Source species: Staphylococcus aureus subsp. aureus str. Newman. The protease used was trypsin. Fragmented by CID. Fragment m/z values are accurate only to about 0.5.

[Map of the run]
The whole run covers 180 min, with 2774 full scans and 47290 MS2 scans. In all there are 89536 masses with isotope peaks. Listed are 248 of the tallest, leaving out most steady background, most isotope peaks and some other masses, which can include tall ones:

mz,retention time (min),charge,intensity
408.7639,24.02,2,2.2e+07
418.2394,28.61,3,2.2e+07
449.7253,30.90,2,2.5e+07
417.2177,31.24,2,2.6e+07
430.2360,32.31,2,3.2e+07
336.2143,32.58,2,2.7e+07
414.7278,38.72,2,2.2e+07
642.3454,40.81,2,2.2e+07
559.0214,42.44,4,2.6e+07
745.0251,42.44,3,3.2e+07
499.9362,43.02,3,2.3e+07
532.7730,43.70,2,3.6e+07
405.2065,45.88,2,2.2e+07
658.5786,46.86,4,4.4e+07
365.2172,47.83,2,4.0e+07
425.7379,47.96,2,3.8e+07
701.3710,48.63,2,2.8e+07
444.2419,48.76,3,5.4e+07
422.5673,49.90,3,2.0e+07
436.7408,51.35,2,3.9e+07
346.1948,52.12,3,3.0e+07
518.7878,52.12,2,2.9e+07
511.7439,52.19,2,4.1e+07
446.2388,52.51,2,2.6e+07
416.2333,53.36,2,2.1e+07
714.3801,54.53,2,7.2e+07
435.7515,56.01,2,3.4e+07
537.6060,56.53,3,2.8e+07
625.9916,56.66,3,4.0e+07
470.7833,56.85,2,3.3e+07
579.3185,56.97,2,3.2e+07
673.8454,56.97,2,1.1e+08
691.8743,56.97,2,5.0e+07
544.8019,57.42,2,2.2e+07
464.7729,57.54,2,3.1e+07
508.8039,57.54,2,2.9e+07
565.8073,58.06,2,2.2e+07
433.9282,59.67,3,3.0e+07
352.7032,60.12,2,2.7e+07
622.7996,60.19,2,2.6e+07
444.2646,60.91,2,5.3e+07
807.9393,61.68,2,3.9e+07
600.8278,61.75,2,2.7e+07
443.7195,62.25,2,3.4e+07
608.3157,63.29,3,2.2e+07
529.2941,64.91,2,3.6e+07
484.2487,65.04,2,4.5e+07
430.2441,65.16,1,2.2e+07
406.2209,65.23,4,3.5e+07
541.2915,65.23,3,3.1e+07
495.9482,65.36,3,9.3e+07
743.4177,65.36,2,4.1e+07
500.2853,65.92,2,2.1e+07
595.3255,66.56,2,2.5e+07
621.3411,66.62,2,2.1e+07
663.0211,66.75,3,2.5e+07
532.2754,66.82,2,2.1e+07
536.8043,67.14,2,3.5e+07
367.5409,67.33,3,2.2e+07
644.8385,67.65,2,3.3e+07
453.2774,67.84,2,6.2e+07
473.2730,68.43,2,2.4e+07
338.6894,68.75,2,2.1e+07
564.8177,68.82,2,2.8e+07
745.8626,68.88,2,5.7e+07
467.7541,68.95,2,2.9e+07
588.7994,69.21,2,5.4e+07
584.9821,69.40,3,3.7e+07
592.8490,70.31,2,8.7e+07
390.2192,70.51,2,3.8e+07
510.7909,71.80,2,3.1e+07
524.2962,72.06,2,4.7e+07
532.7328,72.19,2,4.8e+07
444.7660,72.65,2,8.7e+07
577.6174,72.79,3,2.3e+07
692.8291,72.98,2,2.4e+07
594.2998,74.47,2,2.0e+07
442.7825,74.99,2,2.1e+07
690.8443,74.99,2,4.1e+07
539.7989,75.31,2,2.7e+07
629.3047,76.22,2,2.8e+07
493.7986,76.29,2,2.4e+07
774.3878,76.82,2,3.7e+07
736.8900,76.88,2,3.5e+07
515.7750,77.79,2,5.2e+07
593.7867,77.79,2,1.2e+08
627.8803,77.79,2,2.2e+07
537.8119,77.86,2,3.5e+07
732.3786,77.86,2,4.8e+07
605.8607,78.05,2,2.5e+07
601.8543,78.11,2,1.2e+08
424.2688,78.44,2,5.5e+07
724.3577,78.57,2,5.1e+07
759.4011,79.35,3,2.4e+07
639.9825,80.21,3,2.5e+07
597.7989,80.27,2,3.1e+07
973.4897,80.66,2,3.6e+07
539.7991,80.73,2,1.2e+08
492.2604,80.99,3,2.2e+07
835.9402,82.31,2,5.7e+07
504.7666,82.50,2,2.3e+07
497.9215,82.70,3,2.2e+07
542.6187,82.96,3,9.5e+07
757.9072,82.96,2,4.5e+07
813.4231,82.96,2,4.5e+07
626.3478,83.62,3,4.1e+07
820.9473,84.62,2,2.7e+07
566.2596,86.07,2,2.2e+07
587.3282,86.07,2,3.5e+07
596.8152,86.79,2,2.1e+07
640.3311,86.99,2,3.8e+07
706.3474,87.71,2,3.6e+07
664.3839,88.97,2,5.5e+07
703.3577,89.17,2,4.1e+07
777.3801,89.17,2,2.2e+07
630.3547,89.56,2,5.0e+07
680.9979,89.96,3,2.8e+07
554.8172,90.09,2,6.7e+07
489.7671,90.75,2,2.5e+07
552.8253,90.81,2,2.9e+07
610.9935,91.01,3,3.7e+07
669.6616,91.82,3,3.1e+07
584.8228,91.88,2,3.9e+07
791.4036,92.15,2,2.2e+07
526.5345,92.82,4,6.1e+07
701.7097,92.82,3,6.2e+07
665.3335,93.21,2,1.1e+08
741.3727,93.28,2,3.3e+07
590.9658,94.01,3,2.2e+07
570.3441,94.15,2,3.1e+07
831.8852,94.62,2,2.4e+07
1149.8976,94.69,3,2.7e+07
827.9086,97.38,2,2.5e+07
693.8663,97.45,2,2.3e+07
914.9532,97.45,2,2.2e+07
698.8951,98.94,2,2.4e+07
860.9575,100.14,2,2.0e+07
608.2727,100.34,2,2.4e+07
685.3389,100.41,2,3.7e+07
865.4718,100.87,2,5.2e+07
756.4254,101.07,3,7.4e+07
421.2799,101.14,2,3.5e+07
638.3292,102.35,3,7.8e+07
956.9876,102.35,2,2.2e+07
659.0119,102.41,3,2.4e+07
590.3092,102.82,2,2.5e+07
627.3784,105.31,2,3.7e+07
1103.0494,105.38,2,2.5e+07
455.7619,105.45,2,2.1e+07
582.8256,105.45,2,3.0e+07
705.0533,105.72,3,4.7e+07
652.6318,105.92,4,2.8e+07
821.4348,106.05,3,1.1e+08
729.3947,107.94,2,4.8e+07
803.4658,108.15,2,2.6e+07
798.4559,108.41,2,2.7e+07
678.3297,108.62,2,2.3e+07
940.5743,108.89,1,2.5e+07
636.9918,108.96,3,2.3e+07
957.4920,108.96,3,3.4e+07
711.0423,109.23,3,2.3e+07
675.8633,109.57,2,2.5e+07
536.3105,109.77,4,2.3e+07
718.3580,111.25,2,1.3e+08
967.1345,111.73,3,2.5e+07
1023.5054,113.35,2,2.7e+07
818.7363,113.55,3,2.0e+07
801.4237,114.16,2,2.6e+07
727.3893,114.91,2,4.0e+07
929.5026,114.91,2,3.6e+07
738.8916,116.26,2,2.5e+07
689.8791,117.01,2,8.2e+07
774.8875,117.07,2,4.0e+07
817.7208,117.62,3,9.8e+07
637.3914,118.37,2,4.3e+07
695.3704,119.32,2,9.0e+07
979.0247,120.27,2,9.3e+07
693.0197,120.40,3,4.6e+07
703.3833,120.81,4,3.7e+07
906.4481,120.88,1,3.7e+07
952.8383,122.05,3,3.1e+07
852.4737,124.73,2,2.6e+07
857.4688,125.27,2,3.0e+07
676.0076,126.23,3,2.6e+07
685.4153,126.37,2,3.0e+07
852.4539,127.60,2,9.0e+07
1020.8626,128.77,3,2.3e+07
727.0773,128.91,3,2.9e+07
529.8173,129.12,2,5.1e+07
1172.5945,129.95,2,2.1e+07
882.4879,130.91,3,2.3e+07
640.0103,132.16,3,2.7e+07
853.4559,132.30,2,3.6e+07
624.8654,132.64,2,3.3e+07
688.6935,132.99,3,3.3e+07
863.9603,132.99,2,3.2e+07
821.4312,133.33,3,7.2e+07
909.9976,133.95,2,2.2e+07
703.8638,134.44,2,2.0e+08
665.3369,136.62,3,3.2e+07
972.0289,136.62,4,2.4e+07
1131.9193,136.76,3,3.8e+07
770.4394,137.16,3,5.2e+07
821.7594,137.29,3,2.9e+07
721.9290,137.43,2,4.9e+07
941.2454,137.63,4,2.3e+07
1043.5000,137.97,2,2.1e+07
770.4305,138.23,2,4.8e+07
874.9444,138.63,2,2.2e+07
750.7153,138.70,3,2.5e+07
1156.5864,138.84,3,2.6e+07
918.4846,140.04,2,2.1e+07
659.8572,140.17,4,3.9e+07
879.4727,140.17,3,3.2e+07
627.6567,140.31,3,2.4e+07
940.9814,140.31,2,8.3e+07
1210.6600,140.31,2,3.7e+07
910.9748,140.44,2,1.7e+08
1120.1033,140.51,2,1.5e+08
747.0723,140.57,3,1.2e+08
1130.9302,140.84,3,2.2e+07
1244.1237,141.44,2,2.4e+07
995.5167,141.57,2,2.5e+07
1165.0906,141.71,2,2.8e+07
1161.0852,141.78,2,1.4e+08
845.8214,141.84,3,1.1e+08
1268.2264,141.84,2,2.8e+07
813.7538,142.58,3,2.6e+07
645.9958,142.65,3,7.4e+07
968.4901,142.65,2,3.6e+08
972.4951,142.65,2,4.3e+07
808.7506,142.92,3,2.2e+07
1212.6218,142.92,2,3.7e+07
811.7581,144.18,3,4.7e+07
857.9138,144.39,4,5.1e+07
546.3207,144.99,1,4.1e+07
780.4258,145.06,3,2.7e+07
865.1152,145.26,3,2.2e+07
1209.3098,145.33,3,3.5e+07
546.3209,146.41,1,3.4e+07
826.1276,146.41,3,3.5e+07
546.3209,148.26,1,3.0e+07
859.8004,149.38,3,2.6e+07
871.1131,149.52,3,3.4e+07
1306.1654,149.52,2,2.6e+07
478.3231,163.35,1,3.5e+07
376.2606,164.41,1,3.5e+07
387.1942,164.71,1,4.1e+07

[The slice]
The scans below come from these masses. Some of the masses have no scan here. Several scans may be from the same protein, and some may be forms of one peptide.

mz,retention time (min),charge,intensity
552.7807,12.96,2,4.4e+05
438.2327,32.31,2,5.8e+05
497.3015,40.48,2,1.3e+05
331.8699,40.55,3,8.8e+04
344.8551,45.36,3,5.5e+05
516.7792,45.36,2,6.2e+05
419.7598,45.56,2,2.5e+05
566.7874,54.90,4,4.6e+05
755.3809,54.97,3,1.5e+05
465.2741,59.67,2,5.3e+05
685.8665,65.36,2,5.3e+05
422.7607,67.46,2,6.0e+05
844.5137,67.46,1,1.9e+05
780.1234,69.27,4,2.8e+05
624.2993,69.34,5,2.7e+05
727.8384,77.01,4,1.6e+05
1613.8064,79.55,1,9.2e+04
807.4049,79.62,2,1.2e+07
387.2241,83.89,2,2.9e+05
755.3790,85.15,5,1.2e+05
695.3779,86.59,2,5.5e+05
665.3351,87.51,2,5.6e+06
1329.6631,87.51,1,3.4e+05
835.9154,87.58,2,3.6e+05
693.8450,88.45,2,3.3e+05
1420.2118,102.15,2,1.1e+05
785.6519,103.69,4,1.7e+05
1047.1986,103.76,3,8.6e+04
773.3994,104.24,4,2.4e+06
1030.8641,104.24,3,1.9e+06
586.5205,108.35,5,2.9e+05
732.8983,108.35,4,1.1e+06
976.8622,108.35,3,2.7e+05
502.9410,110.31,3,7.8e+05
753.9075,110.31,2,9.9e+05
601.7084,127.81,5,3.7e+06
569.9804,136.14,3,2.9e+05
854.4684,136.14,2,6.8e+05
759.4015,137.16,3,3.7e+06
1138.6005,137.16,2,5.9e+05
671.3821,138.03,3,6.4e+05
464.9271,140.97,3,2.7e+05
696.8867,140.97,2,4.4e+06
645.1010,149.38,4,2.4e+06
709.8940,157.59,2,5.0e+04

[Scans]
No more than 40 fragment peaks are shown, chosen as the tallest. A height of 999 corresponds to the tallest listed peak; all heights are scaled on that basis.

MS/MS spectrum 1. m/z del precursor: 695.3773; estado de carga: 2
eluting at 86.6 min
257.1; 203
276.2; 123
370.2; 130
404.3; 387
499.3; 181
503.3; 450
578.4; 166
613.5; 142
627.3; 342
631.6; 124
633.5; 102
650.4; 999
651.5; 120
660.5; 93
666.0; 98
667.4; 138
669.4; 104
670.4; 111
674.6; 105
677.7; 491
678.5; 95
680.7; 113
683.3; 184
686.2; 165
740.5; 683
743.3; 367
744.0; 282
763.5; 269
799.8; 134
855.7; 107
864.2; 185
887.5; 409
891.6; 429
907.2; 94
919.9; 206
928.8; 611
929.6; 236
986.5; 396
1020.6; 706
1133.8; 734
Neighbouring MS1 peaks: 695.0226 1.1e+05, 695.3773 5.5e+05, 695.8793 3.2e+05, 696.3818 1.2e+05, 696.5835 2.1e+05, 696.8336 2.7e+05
Putative IDs:
  [+57.0215]-AQIEQIFVQTR [probable]
From: L-lactate dehydrogenase 1 (ldh1, A6QDL6)
Peak annotations:
650.4 → y5+
1133.8 → y9+
1020.6 → y8+
740.5 → b6+
503.3 → y4+
891.6 → y7+
887.5 → b7+
986.5 → b8+
404.3 → y3+
627.3 → b5+
763.5 → y6+
257.1 → b2+
499.3 → b4+
686.2 → precursor-H2O++
370.2 → b3+
631.6 → y10++
276.2 → y2+
651.5 → y5+ 13C
633.5 → y5-NH3+

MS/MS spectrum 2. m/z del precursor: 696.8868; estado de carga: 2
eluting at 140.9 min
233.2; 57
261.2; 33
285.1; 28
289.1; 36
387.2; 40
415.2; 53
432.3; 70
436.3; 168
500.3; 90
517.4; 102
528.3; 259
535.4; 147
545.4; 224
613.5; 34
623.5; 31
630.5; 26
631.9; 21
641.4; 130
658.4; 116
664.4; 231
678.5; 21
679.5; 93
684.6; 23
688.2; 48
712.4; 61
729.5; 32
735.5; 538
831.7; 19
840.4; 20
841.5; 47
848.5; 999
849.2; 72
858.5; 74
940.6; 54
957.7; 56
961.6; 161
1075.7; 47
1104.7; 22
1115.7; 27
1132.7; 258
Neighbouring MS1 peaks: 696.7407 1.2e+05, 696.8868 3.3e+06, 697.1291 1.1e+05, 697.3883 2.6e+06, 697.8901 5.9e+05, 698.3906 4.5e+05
Putative IDs:
  FLGNIIAEVFNR [secure]
From: DNA-directed RNA polymerase subunit beta' (rpoC, P60284)
Peak annotations:
848.5 → y7+
735.5 → y6+
528.3 → b5-NH3+
1132.7 → y10+
664.4 → y5+
545.4 → b5+
436.3 → y3+
961.6 → y8+
535.4 → y4+
641.4 → b6-NH3+
658.4 → b6+
517.4 → a5+ or y4-H2O+
858.5 → b8+
432.3 → b4+
233.2 → a2+
957.7 → b9+
940.6 → b9-NH3+
415.2 → b4-NH3+
1075.7 → y9+
841.5 → b8-NH3+
289.1 → y2+
261.2 → b2+
729.5 → b7+
623.5 → y11++
1115.7 → y10-NH3+
630.5 → a6+
1104.7 → b10+
831.7 → y7-NH3+

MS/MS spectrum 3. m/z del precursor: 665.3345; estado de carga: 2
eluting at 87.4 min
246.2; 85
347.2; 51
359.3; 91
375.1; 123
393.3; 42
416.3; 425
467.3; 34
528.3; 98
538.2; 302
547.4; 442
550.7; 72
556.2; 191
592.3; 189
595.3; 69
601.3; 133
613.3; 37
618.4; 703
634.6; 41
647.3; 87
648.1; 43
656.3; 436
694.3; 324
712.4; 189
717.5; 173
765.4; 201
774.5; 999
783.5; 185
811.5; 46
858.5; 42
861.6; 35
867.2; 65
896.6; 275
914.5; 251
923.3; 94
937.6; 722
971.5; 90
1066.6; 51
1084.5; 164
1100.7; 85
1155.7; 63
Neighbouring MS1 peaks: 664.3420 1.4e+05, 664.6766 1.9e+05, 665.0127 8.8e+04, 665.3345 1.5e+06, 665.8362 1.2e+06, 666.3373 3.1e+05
Putative IDs:
  GATYYGVAMGLAR [secure]
From: L-lactate dehydrogenase 1 (ldh1, A6QDL6)
Peak annotations:
774.5 → y8+
937.6 → y9+
618.4 → y6+
547.4 → y5+
656.3 → precursor-H2O++
416.3 → y4+
694.3 → b7-H2O+
538.2 → b5-H2O+
914.5 → b9+
765.4 → b8-H2O+
556.2 → b5+
712.4 → b7+
592.3 → y11-H2O++
783.5 → b8+
717.5 → y7+
1084.5 → b11+
601.3 → y11++ or y6-NH3+
375.1 → b4-H2O+
528.3 → a5+
359.3 → y3+
971.5 → b10+
246.2 → y2+
1100.7 → y10+
550.7 → y10++
595.3 → b6-H2O+
1155.7 → b12+
1066.6 → b11-H2O+
393.3 → b4+
613.3 → b6+

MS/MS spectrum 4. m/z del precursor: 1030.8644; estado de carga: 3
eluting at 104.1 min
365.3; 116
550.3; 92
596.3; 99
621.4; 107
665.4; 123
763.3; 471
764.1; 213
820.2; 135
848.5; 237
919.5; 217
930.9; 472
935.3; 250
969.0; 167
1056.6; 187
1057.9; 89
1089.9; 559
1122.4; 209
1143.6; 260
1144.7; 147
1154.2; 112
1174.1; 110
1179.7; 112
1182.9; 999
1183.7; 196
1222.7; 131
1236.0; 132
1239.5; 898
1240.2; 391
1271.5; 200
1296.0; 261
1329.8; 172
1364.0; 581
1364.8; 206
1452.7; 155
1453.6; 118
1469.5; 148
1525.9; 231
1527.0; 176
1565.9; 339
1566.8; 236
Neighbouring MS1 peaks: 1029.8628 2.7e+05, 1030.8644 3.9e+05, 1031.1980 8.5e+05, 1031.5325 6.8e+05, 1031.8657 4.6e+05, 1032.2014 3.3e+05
Putative IDs:
  SVDAQIIGEHGDTELPVWSHANIAGQPLK[+8.0142] [secure]
From: L-lactate dehydrogenase 1 (ldh1, A6QDL6)
Peak annotations:
1182.9 → y22++
1239.5 → y23++
1364.0 → b26++
1089.9 → y20++
930.9 → y26+++
763.3 → y14++
1565.9 → b15+
1296.0 → y24++
1143.6 → y11+
935.3 → y17++
848.5 → y8+
1566.8 → b15+ 13C
1525.9 → y14+
919.5 → y9+
1122.4 → b21++
1271.5 → b24++
1056.6 → y10+
1527.0 → y14+ 13C
1329.8 → y12+
969.0 → y27+++
1452.7 → b14+
1144.7 → y11+ 13C
820.2 → y15++
1236.0 → b23++
1222.7 → b12+
665.4 → y12++
1453.6 → b14+ 13C
365.3 → y3+
1154.2 → y21++
621.4 → y6+
596.3 → b6-H2O+
550.3 → y5+

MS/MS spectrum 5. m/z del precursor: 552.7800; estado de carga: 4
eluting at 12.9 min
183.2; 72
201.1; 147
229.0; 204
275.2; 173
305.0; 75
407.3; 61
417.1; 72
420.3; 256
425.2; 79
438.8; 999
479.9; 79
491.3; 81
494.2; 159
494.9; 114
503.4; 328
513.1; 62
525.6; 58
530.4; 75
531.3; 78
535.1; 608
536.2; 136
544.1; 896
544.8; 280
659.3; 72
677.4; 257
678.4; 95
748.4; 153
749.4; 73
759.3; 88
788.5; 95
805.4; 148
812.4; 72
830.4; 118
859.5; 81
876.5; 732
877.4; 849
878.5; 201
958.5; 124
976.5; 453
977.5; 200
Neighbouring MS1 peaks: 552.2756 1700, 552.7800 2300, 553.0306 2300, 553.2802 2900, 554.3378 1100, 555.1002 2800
Putative IDs: no confident match

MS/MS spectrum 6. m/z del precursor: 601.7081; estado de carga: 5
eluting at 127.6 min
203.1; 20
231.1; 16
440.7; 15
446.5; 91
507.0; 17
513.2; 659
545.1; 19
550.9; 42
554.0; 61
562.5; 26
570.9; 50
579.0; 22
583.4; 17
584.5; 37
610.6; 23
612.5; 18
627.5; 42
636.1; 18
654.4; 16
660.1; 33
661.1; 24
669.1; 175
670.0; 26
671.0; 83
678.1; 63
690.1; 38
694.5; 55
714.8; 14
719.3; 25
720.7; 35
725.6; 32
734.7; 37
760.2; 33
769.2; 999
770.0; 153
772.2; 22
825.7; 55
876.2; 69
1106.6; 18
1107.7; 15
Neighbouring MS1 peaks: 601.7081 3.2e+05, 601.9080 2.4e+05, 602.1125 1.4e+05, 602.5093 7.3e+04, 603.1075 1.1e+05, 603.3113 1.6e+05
Putative IDs:
  MVEGLMHDLNITIPVAIHLDHGSSFEK with an M+1 precursor [probable]
From: Fructose-bisphosphate aldolase (fba, P67477)
Peak annotations:
769.2 → y14++
513.2 → y14+++
669.1 → b12-H2O++
671.0 → y12++
678.1 → b12++
570.9 → b10++
627.5 → b11++
550.9 → y15+++
584.5 → y16+++
734.7 → b13++
720.7 → y13++
660.1 → y18+++
231.1 → b2+

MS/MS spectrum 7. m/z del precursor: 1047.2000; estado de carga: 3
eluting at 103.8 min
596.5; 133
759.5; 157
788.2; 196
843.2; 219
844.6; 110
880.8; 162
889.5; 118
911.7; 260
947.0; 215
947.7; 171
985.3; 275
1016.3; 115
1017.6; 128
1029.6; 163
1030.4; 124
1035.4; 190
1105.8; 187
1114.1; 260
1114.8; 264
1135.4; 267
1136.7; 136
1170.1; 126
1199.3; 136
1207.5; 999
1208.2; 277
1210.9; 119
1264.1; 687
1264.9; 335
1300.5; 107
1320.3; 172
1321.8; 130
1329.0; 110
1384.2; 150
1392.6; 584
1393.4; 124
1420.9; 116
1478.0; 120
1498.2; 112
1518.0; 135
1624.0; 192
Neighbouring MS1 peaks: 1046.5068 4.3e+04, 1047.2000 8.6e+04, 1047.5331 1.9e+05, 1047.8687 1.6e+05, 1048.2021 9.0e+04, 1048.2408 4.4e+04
Putative IDs:
  SVDAQIIGEH[+57.0215]GDTELPVWSHANIAGQPLK [outside chance]
From: L-lactate dehydrogenase 1 (ldh1, A6QDL6), if the peptide is right
Peak annotations:
1207.5 → y22++
1264.1 → y23++ or b23++
1392.6 → b26++
985.3 → y27+++
1114.1 → y20++
911.7 → y9+
843.2 → y23+++ or b23+++
947.0 → y26+++
1320.3 → y24++
880.8 → y16++ or y24+++
759.5 → y14++
1384.2 → y25++
1136.7 → a11+
1518.0 → y14+
596.5 → y6-NH3+ or b6-H2O+
1321.8 → y12+
1420.9 → y13+

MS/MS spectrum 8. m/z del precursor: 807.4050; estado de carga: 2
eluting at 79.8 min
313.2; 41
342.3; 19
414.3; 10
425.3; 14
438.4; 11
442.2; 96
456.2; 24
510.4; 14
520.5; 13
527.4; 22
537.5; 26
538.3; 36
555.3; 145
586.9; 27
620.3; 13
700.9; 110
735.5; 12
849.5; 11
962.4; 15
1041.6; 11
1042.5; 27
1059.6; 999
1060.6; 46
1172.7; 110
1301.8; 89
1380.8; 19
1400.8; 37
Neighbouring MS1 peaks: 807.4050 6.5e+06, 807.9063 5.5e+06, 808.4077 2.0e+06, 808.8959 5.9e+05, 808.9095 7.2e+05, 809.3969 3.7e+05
Putative IDs:
  NVVEIPLNDEEQSK [secure]
From: L-lactate dehydrogenase 1 (ldh1, A6QDL6)
Peak annotations:
1059.6 → y9+
555.3 → b5+
1172.7 → y10+
700.9 → y12++
442.2 → b4+
1301.8 → y11+
1060.6 → y9+ 13C
313.2 → b3+
1400.8 → y12+
538.3 → b5-NH3+
1042.5 → y9-NH3+
586.9 → y10++
537.5 → b5-H2O+
527.4 → a5+
1380.8 → b12+
425.3 → b4-NH3+
620.3 → y5+
735.5 → y6+
1041.6 → y9-H2O+

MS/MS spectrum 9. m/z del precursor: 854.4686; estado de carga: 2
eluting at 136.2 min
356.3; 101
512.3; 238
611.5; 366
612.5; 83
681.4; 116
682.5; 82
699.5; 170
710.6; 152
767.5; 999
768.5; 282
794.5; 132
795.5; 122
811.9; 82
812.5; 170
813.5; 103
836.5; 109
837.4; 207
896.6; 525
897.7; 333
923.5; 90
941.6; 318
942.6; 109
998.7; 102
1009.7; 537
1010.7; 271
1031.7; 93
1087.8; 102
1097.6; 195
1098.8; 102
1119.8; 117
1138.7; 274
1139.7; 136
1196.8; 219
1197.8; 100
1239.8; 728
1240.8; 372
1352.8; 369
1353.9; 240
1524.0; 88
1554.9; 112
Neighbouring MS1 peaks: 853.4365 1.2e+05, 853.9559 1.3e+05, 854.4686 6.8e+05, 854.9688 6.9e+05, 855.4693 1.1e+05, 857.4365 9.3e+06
Putative IDs:
  GQAVITEIEGVVEDIK[+8.0142] [secure]
From: DNA-directed RNA polymerase subunit beta' (rpoC, P60284)
Peak annotations:
767.5 → y7+
1239.8 → y11+
1009.7 → y9+
896.6 → y8+
1240.8 → y11+ 13C
1352.8 → y12+
611.5 → y5+
897.7 → y8+ 13C
941.6 → b9+
768.5 → y7+ 13C
1138.7 → y10+
1010.7 → y9+ 13C
1353.9 → y12+ 13C
512.3 → y4+
1196.8 → b12+
1097.6 → b11+
699.5 → b7+
812.5 → b8+
710.6 → y6+
1139.7 → y10+ 13C
794.5 → b8-H2O+
681.4 → b7-H2O+
942.6 → b9+ 13C
813.5 → b8+ 13C
1098.8 → b11+ 13C
998.7 → b10+
356.3 → b4+
1197.8 → b12+ 13C
923.5 → b9-H2O+
612.5 → y5+ 13C

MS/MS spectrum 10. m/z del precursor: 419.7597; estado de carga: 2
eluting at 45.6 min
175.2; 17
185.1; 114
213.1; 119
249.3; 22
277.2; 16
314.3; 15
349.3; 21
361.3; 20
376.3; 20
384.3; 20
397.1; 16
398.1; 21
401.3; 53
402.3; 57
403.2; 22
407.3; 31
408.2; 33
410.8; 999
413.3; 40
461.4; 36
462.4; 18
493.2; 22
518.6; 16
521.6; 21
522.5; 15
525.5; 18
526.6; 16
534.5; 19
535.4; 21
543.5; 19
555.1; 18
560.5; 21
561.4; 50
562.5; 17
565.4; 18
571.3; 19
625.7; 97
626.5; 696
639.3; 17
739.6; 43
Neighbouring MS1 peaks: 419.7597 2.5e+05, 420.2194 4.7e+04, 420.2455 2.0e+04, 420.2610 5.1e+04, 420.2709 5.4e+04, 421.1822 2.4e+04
Putative IDs:
  VLTDAAIK[+8.0142] [probable]
From: DNA-directed RNA polymerase subunit beta' (rpoC, P60284)
Peak annotations:
410.8 → precursor-H2O++
626.5 → y6+
213.1 → b2+
185.1 → a2+
401.3 → a4+
739.6 → y7+

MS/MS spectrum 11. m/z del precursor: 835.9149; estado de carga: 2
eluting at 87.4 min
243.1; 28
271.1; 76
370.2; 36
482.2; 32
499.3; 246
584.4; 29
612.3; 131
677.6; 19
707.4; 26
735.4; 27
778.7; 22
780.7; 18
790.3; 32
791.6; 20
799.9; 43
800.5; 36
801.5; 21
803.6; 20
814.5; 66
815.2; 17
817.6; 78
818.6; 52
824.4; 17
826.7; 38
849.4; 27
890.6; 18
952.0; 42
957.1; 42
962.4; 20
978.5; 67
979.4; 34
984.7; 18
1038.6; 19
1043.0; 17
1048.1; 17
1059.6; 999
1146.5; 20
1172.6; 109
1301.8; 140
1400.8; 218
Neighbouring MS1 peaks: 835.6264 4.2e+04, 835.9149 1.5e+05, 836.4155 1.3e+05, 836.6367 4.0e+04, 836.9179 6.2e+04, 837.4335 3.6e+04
Compared with scan 8, the neutral mass is about 57.02 Da heavier. Recurring here: scan 8's y6+, y9+, y10+, y11+ and y12+. Shifted by that mass: scan 8's b3+ to 370.2, b4+ to 499.3, b5+ to 612.3.
Putative IDs:
  [+57.0215]-NVVEIPLNDEEQSK [favoured]
From: L-lactate dehydrogenase 1 (ldh1, A6QDL6), if the peptide is right
Peak annotations:
1059.6 → y9+
499.3 → b4+
1400.8 → y12+
1301.8 → y11+
612.3 → b5+
1172.6 → y10+
271.1 → b2+
370.2 → b3+
482.2 → b4-NH3+
584.4 → a5+
243.1 → a2+
735.4 → y6+
849.4 → y7+
962.4 → y8+

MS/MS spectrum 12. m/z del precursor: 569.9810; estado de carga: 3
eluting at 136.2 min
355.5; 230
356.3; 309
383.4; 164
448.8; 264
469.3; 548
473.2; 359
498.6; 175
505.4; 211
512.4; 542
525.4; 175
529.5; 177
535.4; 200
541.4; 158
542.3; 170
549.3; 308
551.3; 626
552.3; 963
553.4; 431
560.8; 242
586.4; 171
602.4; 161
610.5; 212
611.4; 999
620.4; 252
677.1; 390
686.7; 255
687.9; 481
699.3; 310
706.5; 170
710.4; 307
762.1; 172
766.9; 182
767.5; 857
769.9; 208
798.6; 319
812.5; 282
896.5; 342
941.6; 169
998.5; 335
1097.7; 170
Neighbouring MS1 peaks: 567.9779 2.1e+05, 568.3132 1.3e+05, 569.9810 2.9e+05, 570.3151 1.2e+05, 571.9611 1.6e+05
Same neutral mass as scan 9, in a different charge state and at about the same time. Recurring here: that scan's b9+, b10+, b11+, y4+, y5+, y6+, y7+ and y8+.
Putative IDs:
  GQAVITEIEGVVEDIK[+8.0142] [secure]
From: DNA-directed RNA polymerase subunit beta' (rpoC, P60284)
Peak annotations:
611.4 → y5+
552.3 → b6-H2O+
767.5 → y7+
469.3 → b5+
512.4 → y4+
553.4 → b6-H2O+ 13C
677.1 → y12++
896.5 → y8+
998.5 → b10+
699.3 → b7+
356.3 → b4+
549.3 → b11++
710.4 → y6+
812.5 → b8+
448.8 → y8++
620.4 → y11++
560.8 → y10-H2O++
505.4 → y9++
762.1 → y14++
1097.7 → b11+
941.6 → b9+
383.4 → y3+

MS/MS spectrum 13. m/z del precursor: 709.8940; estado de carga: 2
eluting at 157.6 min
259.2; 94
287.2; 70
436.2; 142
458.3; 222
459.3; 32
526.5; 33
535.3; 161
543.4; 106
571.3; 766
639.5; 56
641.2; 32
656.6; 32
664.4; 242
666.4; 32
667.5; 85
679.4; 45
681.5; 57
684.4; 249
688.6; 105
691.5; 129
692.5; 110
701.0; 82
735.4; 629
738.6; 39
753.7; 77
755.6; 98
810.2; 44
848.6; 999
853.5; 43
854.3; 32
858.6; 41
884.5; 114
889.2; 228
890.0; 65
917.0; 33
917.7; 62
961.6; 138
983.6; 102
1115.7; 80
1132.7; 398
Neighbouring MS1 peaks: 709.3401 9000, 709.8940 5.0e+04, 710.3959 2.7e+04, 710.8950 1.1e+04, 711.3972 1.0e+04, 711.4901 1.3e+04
Against scan 2, this peptide measures about 26.01 Da heavier. The peaks in common include that scan's y3+, y4+, y5+, y6+, y7+, y8+ and y10+. Moved by the same mass: that scan's b2+ to 287.2, b4+ to 458.3, b5+ to 571.3, b6+ to 684.4, b7+ to 755.6.
Putative IDs:
  [+26.0157]-FLGNIIAEVFNR [probable]
From: DNA-directed RNA polymerase subunit beta' (rpoC, P60284)
Peak annotations:
848.6 → y7+
571.3 → b5+
735.4 → y6+
1132.7 → y10+
684.4 → b6+
664.4 → y5+
458.3 → b4+
535.3 → y4+
436.2 → y3+
961.6 → y8+
884.5 → b8+
543.4 → a5+
983.6 → b9+
755.6 → b7+
259.2 → a2+
667.5 → b6-NH3+
701.0 → precursor-H2O++
1115.7 → y10-NH3+
287.2 → b2+
738.6 → b7-NH3+
666.4 → b6-H2O+
459.3 → b4+ 13C

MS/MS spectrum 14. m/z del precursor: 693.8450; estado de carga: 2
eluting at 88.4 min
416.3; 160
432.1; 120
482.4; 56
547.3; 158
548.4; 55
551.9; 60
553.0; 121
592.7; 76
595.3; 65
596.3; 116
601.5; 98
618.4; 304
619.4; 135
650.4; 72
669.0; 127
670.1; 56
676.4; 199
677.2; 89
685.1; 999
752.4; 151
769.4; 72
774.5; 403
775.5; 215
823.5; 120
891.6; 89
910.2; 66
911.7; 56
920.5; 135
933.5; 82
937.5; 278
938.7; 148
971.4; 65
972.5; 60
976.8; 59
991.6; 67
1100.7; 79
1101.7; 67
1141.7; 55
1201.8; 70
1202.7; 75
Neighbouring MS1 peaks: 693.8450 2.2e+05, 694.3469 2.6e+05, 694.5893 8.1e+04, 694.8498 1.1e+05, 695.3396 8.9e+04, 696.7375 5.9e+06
Against scan 3, this peptide measures about 57.02 Da heavier. The peaks in common include that scan's y4+, y5+, y6+, y8+, y9+ and y10+. Moved by the same mass: that scan's b7+ to 769.4, b9+ to 971.4, b11+ to 1141.7.
Putative IDs:
  [+57.0215]-GATYYGVAMGLAR [uncertain]
From: L-lactate dehydrogenase 1 (ldh1, A6QDL6), if the peptide is right
Peak annotations:
685.1 → precursor-H2O++
774.5 → y8+
618.4 → y6+
937.5 → y9+
775.5 → y8+ 13C
416.3 → y4+
547.3 → y5+
938.7 → y9+ 13C
920.5 → y9-NH3+
619.4 → y6+ 13C
432.1 → b4-H2O+
596.3 → b5-NH3+
601.5 → y11++
1100.7 → y10+
769.4 → b7+
1201.8 → y11+
1101.7 → y10+ 13C
595.3 → b5-H2O+
971.4 → b9+
548.4 → y5+ 13C
1141.7 → b11+

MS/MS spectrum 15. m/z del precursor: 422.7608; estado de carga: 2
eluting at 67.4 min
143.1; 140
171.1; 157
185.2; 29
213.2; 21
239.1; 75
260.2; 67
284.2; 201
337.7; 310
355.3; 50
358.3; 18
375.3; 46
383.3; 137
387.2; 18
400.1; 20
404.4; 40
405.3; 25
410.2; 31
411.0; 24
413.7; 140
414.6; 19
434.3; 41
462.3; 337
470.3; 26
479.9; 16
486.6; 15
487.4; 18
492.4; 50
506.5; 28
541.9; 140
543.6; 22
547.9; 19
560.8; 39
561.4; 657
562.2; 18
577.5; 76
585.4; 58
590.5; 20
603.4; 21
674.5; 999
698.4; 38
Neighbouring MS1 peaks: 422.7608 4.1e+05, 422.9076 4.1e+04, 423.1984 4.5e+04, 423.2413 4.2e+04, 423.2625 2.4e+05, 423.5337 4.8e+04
Putative IDs:
  GLLVSDIK [secure]
From: DNA-directed RNA polymerase subunit beta' (rpoC, P60284)
Peak annotations:
674.5 → y6+
561.4 → y5+
462.3 → y4+
337.7 → y6++
284.2 → b3+
171.1 → b2+
413.7 → precursor-H2O++
143.1 → a2+
383.3 → b4+
260.2 → y2+
585.4 → b6+
355.3 → a4+
375.3 → y3+
698.4 → b7+
470.3 → b5+

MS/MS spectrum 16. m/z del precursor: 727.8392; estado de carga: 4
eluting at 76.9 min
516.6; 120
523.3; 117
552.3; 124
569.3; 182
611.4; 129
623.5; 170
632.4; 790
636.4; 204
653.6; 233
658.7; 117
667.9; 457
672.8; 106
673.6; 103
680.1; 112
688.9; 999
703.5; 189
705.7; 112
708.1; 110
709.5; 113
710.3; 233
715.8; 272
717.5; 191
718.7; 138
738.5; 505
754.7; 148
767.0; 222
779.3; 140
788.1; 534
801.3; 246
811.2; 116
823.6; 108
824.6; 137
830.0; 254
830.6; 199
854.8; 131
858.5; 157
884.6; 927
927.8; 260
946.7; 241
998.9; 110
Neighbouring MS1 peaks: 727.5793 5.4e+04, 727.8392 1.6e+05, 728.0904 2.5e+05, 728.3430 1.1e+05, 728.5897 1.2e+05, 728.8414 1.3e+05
Putative IDs:
  AGEYSDC[+57.0215]HDADLVVIC[+57.0215]AGAAQK[+8.0142]PGETR[+10.0083] [secure]
From: L-lactate dehydrogenase 1 (ldh1, A6QDL6)
Peak annotations:
688.9 → y13++
884.6 → y24+++
632.4 → y12++
788.1 → y15++
738.5 → y14++
667.9 → b12++
767.0 → b14++
717.5 → b13++
569.3 → y5+
611.4 → b11++
552.3 → y11++ or y5-NH3+
823.6 → b15++

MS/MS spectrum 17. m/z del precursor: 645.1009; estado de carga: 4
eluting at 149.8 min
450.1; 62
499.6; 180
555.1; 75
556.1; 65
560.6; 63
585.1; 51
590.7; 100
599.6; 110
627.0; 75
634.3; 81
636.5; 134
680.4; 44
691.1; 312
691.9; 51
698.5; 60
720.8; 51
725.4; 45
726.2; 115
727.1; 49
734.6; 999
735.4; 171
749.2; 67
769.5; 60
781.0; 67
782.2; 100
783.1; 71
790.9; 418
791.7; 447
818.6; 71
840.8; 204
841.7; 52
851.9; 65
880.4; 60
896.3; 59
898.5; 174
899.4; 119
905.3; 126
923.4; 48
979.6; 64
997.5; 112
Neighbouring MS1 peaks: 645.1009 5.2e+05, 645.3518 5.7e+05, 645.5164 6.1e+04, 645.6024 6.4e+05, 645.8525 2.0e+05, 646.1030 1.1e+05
Putative IDs:
  KLVTGLLALSLFLAAC[+57.0215]GQDSDQQK with an M+1 precursor [outside chance]
Peak annotations:
734.6 → y13++
790.9 → y14++
905.3 → y8+
979.6 → b10-NH3+

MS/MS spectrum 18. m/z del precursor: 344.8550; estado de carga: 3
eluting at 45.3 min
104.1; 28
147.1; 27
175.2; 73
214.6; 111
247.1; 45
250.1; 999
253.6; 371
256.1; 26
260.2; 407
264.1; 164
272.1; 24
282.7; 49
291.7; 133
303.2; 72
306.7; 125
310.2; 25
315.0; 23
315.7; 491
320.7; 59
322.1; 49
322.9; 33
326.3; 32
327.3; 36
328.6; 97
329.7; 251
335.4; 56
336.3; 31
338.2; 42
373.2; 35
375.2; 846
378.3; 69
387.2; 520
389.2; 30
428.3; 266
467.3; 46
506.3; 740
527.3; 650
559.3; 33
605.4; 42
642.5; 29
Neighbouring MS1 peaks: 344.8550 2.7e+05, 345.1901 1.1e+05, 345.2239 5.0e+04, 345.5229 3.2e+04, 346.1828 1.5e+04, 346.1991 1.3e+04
Putative IDs:
  VRGDVMDLK [secure]
From: L-lactate dehydrogenase 1 (ldh1, A6QDL6)
Peak annotations:
375.2 → y3+
506.3 → y4+
527.3 → b5+
387.2 → b7++
260.2 → y2+
253.6 → y4++
428.3 → b4+
329.7 → b6++
264.1 → b5++
214.6 → b4++
303.2 → y5++
467.3 → y8++
605.4 → y5+
389.2 → y7++
104.1 → immonium M
147.1 → y1+
256.1 → b2+

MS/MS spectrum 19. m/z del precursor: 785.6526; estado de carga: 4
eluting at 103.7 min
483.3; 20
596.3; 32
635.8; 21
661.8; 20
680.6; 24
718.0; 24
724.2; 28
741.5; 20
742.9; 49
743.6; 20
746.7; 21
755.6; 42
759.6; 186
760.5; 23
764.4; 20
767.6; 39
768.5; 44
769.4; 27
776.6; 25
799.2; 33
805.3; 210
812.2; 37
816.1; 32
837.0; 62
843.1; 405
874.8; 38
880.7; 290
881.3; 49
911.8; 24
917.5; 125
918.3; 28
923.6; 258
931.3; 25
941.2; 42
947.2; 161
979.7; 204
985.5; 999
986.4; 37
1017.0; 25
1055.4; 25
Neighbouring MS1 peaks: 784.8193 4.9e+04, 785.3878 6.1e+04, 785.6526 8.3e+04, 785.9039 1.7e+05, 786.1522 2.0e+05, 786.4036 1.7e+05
Putative IDs:
  SVDAQIIGEH[+57.0215]GDTELPVWSHANIAGQPLK [uncertain]
  [+57.0215]-SVDAQIIGEHGDTELPVWSHANIAGQPLK [outside chance]
  SVDAQIIGEHGD[+57.0215]TELPVWSHANIAGQPLK [outside chance]
From: L-lactate dehydrogenase 1 (ldh1, A6QDL6), if the peptide is right
Peak annotations, taking the likeliest candidate:
985.5 → y27+++
843.1 → y23+++ or b23+++
880.7 → y16++ or y24+++
923.6 → y25+++
805.3 → y22+++ or b22+++
759.6 → y14++
947.2 → y26+++
917.5 → y25-H2O+++ or y25-NH3+++
816.1 → y15++
1017.0 → y19++

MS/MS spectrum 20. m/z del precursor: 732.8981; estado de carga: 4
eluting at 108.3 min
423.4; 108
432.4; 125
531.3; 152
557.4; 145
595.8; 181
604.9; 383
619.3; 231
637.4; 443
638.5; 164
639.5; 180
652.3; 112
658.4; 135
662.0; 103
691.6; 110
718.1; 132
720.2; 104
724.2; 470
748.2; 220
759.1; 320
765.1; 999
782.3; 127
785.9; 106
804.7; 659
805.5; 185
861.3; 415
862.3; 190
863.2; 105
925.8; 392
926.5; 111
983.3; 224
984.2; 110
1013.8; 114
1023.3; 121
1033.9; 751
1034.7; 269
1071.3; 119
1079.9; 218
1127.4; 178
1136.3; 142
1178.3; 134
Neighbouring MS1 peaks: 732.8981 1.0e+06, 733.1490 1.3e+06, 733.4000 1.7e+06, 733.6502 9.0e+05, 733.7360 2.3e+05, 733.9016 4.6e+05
Putative IDs:
  ETIRHPETDEIIIRPDELITPEIAK [secure]
From: DNA-directed RNA polymerase subunit beta' (rpoC, P60284)
Peak annotations:
765.1 → y20+++
1033.9 → y18++
804.7 → y14++
637.4 → b5+
861.3 → y15++
925.8 → y16++
604.9 → b10++
619.3 → b5-H2O+
983.3 → y17++
748.2 → y13++
1079.9 → b18++
639.5 → b16+++
1127.4 → b19-H2O++
638.5 → b5+ 13C
557.4 → y5+
1136.3 → b19++
658.4 → y6+
718.1 → b12++
432.4 → b7++
1023.3 → b17++
1013.8 → y9+
691.6 → y12++

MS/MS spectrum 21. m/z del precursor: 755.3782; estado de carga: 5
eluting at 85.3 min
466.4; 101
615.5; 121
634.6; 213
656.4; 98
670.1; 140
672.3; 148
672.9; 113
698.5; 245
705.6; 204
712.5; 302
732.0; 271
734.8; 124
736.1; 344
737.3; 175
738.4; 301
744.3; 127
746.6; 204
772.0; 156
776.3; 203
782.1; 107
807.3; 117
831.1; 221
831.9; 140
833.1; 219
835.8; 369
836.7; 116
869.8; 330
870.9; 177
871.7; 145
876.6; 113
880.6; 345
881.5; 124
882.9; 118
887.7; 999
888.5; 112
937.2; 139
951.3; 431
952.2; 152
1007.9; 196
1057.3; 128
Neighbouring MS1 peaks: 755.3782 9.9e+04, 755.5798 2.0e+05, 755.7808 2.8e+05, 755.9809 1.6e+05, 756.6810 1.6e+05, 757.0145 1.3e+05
Putative IDs:
  VKAGEYSDC[+57.0215]HDADLVVIC[+57.0215]AGAAQKPGETRLDLVSK [probable]
From: L-lactate dehydrogenase 1 (ldh1, A6QDL6)
Peak annotations:
951.3 → y18++
835.8 → y16++
880.6 → b16++
736.1 → y13++
738.4 → y21+++
831.1 → b15++
634.6 → y18+++
937.2 → b17++
1057.3 → y20++
466.4 → y8++
656.4 → y6-H2O+

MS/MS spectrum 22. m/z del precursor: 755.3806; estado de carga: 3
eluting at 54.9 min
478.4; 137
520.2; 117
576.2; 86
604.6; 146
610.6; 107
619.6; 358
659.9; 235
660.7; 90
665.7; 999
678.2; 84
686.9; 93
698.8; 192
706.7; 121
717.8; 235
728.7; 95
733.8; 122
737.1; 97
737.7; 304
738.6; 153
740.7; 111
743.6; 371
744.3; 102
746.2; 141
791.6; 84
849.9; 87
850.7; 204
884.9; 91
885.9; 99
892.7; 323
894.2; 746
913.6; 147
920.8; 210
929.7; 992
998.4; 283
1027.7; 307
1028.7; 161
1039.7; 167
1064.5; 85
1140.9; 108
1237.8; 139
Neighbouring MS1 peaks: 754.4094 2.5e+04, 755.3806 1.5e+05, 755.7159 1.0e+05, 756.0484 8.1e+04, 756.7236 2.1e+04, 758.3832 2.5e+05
Putative IDs:
  IGVHASSFNNPTFTEEQNK[+8.0142]K[+8.0142] [secure]
From: DNA-directed RNA polymerase subunit beta' (rpoC, P60284)
Peak annotations:
665.7 → y17+++
929.7 → y16++
894.2 → y15++
619.6 → y10++
892.7 → y7+
1027.7 → b10+
737.7 → b14++
998.4 → y17++
717.8 → y19+++
850.7 → y14++
1039.7 → y8+
1028.7 → b10+ 13C
913.6 → b9+
604.6 → b12-H2O++
1237.8 → y10+
478.4 → b5+
733.8 → y12++
1140.9 → y9+
610.6 → y10-H2O++
728.7 → b14-H2O++
686.9 → b13++
791.6 → y6+

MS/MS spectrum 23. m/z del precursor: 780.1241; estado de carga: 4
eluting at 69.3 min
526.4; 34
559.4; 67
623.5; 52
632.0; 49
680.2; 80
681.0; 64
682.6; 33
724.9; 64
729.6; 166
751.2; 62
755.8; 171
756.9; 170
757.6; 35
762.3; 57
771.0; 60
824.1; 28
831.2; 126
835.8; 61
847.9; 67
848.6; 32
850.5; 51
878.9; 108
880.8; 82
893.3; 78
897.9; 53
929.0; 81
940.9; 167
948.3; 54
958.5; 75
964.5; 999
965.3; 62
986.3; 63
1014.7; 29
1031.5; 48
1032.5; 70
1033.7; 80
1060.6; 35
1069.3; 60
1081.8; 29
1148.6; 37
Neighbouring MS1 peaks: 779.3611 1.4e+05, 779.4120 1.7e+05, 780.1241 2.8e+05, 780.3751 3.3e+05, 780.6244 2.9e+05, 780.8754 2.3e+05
Compared with scan 21, the neutral mass is about 655.39 Da lighter. Recurring here: that scan's b15++ and b16++. Moved by the same mass, divided by the ion's charge: scan 21's y20++ to 729.6 (y14++ here).
Putative IDs:
  VKAGEYSDC[+57.0215]HDADLVVIC[+57.0215]AGAAQKPGETR [secure]
From: L-lactate dehydrogenase 1 (ldh1, A6QDL6)
Peak annotations:
964.5 → y27+++
940.9 → y26+++
729.6 → y14++
831.2 → b15++
878.9 → y24+++
880.8 → b16++
929.0 → y18++
559.4 → y5+
835.8 → y16++
850.5 → b8+

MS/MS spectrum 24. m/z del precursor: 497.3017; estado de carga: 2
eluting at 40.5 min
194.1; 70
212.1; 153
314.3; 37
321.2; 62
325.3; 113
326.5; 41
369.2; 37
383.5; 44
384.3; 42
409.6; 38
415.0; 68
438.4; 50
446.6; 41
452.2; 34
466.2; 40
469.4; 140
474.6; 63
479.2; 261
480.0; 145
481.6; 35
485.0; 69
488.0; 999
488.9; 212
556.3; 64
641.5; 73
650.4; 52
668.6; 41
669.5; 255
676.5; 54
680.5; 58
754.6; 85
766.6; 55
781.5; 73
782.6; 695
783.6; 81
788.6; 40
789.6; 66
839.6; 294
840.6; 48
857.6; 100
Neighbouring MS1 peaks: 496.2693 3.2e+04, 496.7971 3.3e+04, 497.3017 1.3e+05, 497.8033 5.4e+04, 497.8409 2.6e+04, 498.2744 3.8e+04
Putative IDs:
  FR[+10.0083]QNLLGK[+8.0142] [secure]
From: DNA-directed RNA polymerase subunit beta' (rpoC, P60284)
Peak annotations:
488.0 → precursor-H2O++
782.6 → b6+
839.6 → b7+
669.5 → b5+
212.1 → y2+
325.3 → y3+
754.6 → a6+
783.6 → b6+ 13C
641.5 → a5+
194.1 → y2-H2O+
556.3 → b4+
680.5 → y6+
438.4 → y4+
840.6 → b7+ 13C
314.3 → b2+

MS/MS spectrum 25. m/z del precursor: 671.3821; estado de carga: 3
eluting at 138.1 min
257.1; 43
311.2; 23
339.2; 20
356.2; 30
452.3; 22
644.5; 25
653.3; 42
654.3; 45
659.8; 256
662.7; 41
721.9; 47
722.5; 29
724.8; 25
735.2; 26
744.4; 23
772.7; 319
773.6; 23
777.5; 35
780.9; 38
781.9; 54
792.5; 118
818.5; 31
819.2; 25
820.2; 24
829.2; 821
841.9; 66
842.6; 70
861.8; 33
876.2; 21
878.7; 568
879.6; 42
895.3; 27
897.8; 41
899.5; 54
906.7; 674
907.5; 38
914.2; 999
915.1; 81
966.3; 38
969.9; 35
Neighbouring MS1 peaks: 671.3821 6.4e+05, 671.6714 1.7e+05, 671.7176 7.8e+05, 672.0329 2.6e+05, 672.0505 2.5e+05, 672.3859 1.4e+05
Relative to scan 12, the neutral mass is about 304.20 Da heavier. The peaks in common include that scan's b4+. Shifted by that mass, divided by the ion's charge: that scan's y11++ to 772.7 (y14++ here), y12++ to 829.2 (y15++ here), y14++ to 914.2 (y17++ here).
Putative IDs:
  GQAVITEIEGVVEDIKLAK [probable]
From: DNA-directed RNA polymerase subunit beta' (rpoC, P60284)
Peak annotations:
914.2 → y17++
829.2 → y15++
878.7 → y16++
772.7 → y14++
721.9 → y13++
257.1 → b3+
777.5 → b15++
356.2 → b4+
452.3 → b5-NH3+
339.2 → b4-NH3+

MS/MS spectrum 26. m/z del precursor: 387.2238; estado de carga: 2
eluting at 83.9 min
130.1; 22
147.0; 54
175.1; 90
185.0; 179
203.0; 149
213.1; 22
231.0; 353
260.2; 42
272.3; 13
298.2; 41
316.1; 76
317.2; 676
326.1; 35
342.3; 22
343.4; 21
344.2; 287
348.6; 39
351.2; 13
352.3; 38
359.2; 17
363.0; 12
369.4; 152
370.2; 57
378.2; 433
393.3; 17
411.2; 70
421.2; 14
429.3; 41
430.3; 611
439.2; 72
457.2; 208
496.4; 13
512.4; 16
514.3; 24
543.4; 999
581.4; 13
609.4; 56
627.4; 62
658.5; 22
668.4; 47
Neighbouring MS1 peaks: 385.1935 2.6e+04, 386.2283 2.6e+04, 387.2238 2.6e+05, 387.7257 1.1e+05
Putative IDs:
  DDLLGLK [secure]
From: DNA-directed RNA polymerase subunit beta' (rpoC, P60284)
Peak annotations:
543.4 → y5+
317.2 → y3+
430.3 → y4+
378.2 → precursor-H2O++
231.0 → b2+
344.2 → b3+
457.2 → b4+
203.0 → a2+
316.1 → a3+
439.2 → b4-H2O+
627.4 → b6+
609.4 → b6-H2O+
147.0 → y1+
260.2 → y2+
429.3 → a4+
326.1 → b3-H2O+
514.3 → b5+
130.1 → y1-NH3+
658.5 → y6+
213.1 → b2-H2O+

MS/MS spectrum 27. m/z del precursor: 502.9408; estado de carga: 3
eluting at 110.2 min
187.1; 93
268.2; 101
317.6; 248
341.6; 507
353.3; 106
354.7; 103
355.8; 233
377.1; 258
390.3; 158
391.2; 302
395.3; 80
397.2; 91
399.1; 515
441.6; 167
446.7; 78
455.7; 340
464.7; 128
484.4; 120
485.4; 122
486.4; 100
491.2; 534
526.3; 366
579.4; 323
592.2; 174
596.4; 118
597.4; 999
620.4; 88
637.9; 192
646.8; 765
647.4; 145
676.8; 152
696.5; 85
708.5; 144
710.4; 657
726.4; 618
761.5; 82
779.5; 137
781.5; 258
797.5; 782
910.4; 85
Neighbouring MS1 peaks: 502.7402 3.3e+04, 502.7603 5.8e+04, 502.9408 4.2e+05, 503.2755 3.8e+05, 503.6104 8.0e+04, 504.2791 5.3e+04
Putative IDs:
  TLK[+8.0142]DIMAEAEELK[+8.0142] [secure]
From: L-lactate dehydrogenase 1 (ldh1, A6QDL6)
Peak annotations:
597.4 → y5+
797.5 → y7+
646.8 → y11++
710.4 → b6+
726.4 → y6+
491.2 → b9++
399.1 → y7++
526.3 → y4+
455.7 → b8++
579.4 → b5+
391.2 → b7++
781.5 → b7+
355.8 → b6++
637.9 → y11-H2O++
390.3 → y7-H2O++
676.8 → b12++
464.7 → y8++
268.2 → y2+
187.1 → a2+
397.2 → y3+
620.4 → b11++
446.7 → b8-H2O++

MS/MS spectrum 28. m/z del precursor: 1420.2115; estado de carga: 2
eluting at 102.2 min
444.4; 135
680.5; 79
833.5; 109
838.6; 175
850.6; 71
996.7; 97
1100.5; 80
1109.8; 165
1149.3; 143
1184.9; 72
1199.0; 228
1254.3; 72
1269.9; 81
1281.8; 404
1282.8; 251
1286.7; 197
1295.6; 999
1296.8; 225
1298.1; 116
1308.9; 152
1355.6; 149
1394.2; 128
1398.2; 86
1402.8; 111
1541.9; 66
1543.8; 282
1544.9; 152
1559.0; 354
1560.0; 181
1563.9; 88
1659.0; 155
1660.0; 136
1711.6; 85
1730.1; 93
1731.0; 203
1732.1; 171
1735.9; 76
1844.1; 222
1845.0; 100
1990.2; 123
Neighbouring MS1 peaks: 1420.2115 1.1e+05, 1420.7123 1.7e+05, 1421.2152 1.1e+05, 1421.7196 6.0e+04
Putative IDs:
  LHPLVTTAYNADFDGDQMAVHVPLSK [probable]
From: DNA-directed RNA polymerase subunit beta' (rpoC, P60284)
Peak annotations:
1295.6 → y24++
1281.8 → y12+
1559.0 → b14+
1543.8 → y14+
1282.8 → y12+ 13C
1199.0 → b22++
1844.1 → y17+
1731.0 → b16+
1560.0 → b14+ 13C
1732.1 → b16+ 13C
1109.8 → y10+
1659.0 → y15+
1544.9 → y14+ 13C
1149.3 → b21++
1660.0 → y15+ 13C
444.4 → y4+
1990.2 → b18+
833.5 → b8+
1845.0 → y17+ 13C
996.7 → b9+
1730.1 → y16+
680.5 → y6+
850.6 → y8+
1541.9 → b14-NH3+

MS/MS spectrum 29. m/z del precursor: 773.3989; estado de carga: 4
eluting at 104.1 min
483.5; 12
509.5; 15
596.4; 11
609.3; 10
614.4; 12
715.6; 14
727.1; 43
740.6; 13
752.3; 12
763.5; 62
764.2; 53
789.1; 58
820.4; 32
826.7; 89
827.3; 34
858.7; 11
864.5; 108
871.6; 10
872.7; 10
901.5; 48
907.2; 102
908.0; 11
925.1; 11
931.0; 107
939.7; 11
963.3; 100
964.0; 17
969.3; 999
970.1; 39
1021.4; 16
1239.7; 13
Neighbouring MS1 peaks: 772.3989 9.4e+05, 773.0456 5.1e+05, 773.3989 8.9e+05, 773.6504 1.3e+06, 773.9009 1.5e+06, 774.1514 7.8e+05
The same neutral mass as scan 4, at another charge and at about the same time. The peaks in common include that scan's y14++, y26+++ and y27+++.
Putative IDs:
  SVDAQIIGEHGDTELPVWSHANIAGQPLK[+8.0142] [probable]
From: L-lactate dehydrogenase 1 (ldh1, A6QDL6)
Peak annotations:
969.3 → y27+++
864.5 → y24+++
931.0 → y26+++
907.2 → y25+++
963.3 → y27-H2O+++ or y27-NH3+++
826.7 → y23+++
763.5 → y14++
789.1 → y22+++
901.5 → y9-H2O+

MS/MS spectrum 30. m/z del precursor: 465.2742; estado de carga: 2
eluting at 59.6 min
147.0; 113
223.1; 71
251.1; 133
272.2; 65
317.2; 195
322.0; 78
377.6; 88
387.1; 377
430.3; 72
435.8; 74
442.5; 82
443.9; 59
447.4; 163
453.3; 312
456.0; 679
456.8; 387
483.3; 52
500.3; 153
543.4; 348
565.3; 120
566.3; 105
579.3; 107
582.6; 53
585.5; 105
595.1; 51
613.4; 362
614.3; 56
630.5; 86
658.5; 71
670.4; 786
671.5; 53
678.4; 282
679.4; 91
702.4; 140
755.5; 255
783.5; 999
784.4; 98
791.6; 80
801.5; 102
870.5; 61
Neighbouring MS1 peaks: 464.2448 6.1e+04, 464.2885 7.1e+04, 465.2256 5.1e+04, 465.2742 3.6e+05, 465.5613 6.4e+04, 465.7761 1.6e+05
Against scan 26, the neutral mass is about 156.10 Da heavier. Recurring here: scan 26's y1+, y3+, y4+, y5+ and y6+. Shifted by that mass: that scan's b2+ to 387.1 (b3+ here), b3+ to 500.3 (b4+ here), b4+ to 613.4 (b5+ here), b5+ to 670.4 (b6+ here), b6+ to 783.5 (b7+ here).
Putative IDs:
  RDDLLGLK [secure]
From: DNA-directed RNA polymerase subunit beta' (rpoC, P60284)
Peak annotations:
783.5 → b7+
670.4 → b6+
456.0 → precursor-H2O++
387.1 → b3+
613.4 → b5+
543.4 → y5+
755.5 → y7-H2O+ or a7+
317.2 → y3+
500.3 → b4+
147.0 → y1+
784.4 → b7+ 13C
430.3 → y4+
658.5 → y6+
272.2 → b2+
614.3 → b5+ 13C
671.5 → b6+ 13C
483.3 → b4-NH3+

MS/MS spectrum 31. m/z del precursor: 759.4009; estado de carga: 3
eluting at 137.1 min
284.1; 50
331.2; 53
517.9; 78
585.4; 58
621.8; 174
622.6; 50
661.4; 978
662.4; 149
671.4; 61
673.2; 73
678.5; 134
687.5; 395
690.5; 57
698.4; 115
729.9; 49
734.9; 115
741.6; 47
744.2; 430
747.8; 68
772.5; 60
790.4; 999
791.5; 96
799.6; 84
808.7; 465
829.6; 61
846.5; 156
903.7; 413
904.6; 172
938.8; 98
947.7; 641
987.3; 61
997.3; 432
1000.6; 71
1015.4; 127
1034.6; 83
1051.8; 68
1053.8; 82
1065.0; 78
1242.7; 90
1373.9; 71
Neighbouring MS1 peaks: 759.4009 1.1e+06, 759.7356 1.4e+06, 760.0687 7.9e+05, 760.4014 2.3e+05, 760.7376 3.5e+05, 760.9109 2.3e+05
Compared with scan 15, the neutral mass is about 1431.67 Da heavier. Recurring here: that scan's b3+, b6+ and b7+. Shifted by that mass, divided by the ion's charge: that scan's y6++ to 1053.8 (y18++ here).
Putative IDs:
  GLLVSDIKEGTEMIEPFIER [secure]
From: DNA-directed RNA polymerase subunit beta' (rpoC, P60284)
Peak annotations:
790.4 → y6+
661.4 → y5+
947.7 → y16++
808.7 → b15++
997.3 → y17++
744.2 → b14++
903.7 → y7+ or y15++
687.5 → b13++
621.8 → b12++
846.5 → y14++
662.4 → y5+ 13C
678.5 → b13-H2O++
698.4 → b7+
791.5 → y6+ 13C
1242.7 → b12+
799.6 → b15-H2O++
1034.6 → y8+
1053.8 → y18++
517.9 → y8++
1373.9 → b13+
1051.8 → b19++
987.3 → b18++
772.5 → y6-H2O+
585.4 → b6+
331.2 → y5++
284.1 → b3+

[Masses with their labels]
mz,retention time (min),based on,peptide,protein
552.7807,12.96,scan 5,unknown,-
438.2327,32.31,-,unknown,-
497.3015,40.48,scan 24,FR[+10.0083]QNLLGK[+8.0142],rpoC
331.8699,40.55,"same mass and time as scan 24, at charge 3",FR[+10.0083]QNLLGK[+8.0142],rpoC
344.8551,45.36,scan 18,VRGDVMDLK,ldh1
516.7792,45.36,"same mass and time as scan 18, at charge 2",VRGDVMDLK,ldh1
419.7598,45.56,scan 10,VLTDAAIK[+8.0142],rpoC
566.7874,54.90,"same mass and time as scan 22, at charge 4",IGVHASSFNNPTFTEEQNK[+8.0142]K[+8.0142],rpoC
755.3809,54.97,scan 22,IGVHASSFNNPTFTEEQNK[+8.0142]K[+8.0142],rpoC
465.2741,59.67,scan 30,RDDLLGLK,rpoC
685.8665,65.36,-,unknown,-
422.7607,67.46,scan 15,GLLVSDIK,rpoC
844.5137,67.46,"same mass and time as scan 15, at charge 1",GLLVSDIK,rpoC
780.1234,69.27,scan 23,VKAGEYSDC[+57.0215]HDADLVVIC[+57.0215]AGAAQKPGETR,ldh1
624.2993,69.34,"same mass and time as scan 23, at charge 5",VKAGEYSDC[+57.0215]HDADLVVIC[+57.0215]AGAAQKPGETR,ldh1
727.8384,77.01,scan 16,AGEYSDC[+57.0215]HDADLVVIC[+57.0215]AGAAQK[+8.0142]PGETR[+10.0083],ldh1
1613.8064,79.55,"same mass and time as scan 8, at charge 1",NVVEIPLNDEEQSK,ldh1
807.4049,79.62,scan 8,NVVEIPLNDEEQSK,ldh1
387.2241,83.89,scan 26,DDLLGLK,rpoC
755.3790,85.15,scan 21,VKAGEYSDC[+57.0215]HDADLVVIC[+57.0215]AGAAQKPGETRLDLVSK,ldh1
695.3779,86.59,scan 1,[+57.0215]-AQIEQIFVQTR,ldh1
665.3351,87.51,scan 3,GATYYGVAMGLAR,ldh1
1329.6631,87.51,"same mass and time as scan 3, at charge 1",GATYYGVAMGLAR,ldh1
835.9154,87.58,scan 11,[+57.0215]-NVVEIPLNDEEQSK (uncertain),"ldh1, if the peptide is right"
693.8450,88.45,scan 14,[+57.0215]-GATYYGVAMGLAR (uncertain),"ldh1, if the peptide is right"
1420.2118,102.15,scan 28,LHPLVTTAYNADFDGDQMAVHVPLSK,rpoC
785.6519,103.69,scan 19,SVDAQIIGEH[+57.0215]GDTELPVWSHANIAGQPLK (only a guess),"ldh1, if the peptide is right"
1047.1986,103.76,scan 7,SVDAQIIGEH[+57.0215]GDTELPVWSHANIAGQPLK (only a guess),"ldh1, if the peptide is right"
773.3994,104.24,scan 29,SVDAQIIGEHGDTELPVWSHANIAGQPLK[+8.0142],ldh1
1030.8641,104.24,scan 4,SVDAQIIGEHGDTELPVWSHANIAGQPLK[+8.0142],ldh1
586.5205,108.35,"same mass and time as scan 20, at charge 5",ETIRHPETDEIIIRPDELITPEIAK,rpoC
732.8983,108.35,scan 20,ETIRHPETDEIIIRPDELITPEIAK,rpoC
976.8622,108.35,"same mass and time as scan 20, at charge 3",ETIRHPETDEIIIRPDELITPEIAK,rpoC
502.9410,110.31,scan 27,TLK[+8.0142]DIMAEAEELK[+8.0142],ldh1
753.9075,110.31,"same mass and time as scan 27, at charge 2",TLK[+8.0142]DIMAEAEELK[+8.0142],ldh1
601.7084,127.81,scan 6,MVEGLMHDLNITIPVAIHLDHGSSFEK with an M+1 precursor,fba
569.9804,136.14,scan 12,GQAVITEIEGVVEDIK[+8.0142],rpoC
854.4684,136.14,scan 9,GQAVITEIEGVVEDIK[+8.0142],rpoC
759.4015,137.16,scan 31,GLLVSDIKEGTEMIEPFIER,rpoC
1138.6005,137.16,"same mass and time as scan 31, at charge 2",GLLVSDIKEGTEMIEPFIER,rpoC
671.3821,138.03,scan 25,GQAVITEIEGVVEDIKLAK,rpoC
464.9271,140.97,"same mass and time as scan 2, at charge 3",FLGNIIAEVFNR,rpoC
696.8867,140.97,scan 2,FLGNIIAEVFNR,rpoC
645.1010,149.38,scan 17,KLVTGLLALSLFLAAC[+57.0215]GQDSDQQK with an M+1 precursor (only a guess),-
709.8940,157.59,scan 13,[+26.0157]-FLGNIIAEVFNR,rpoC

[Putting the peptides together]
- Scans 1, 3, 4, 8, 16, 18, 21, 23, 27 and 29: 9 peptides of L-lactate dehydrogenase 1 (ldh1, A6QDL6). These scans cover residues 44-52, 64-98, 170-198, 209-219, 230-242, 285-298 and 305-317 of its 317 residues. Scans 7, 11, 14 and 19 may belong here too.
- Scans 2, 9, 10, 12, 13, 15, 20, 22, 24, 25, 26, 28, 30 and 31: 12 peptides of DNA-directed RNA polymerase subunit beta' (rpoC, P60284). These scans cover residues 327-334, 438-463, 537-556, 623-634, 827-846, 854-878, 971-989, 1149-1156 and 1159-1166 of its 1207 residues.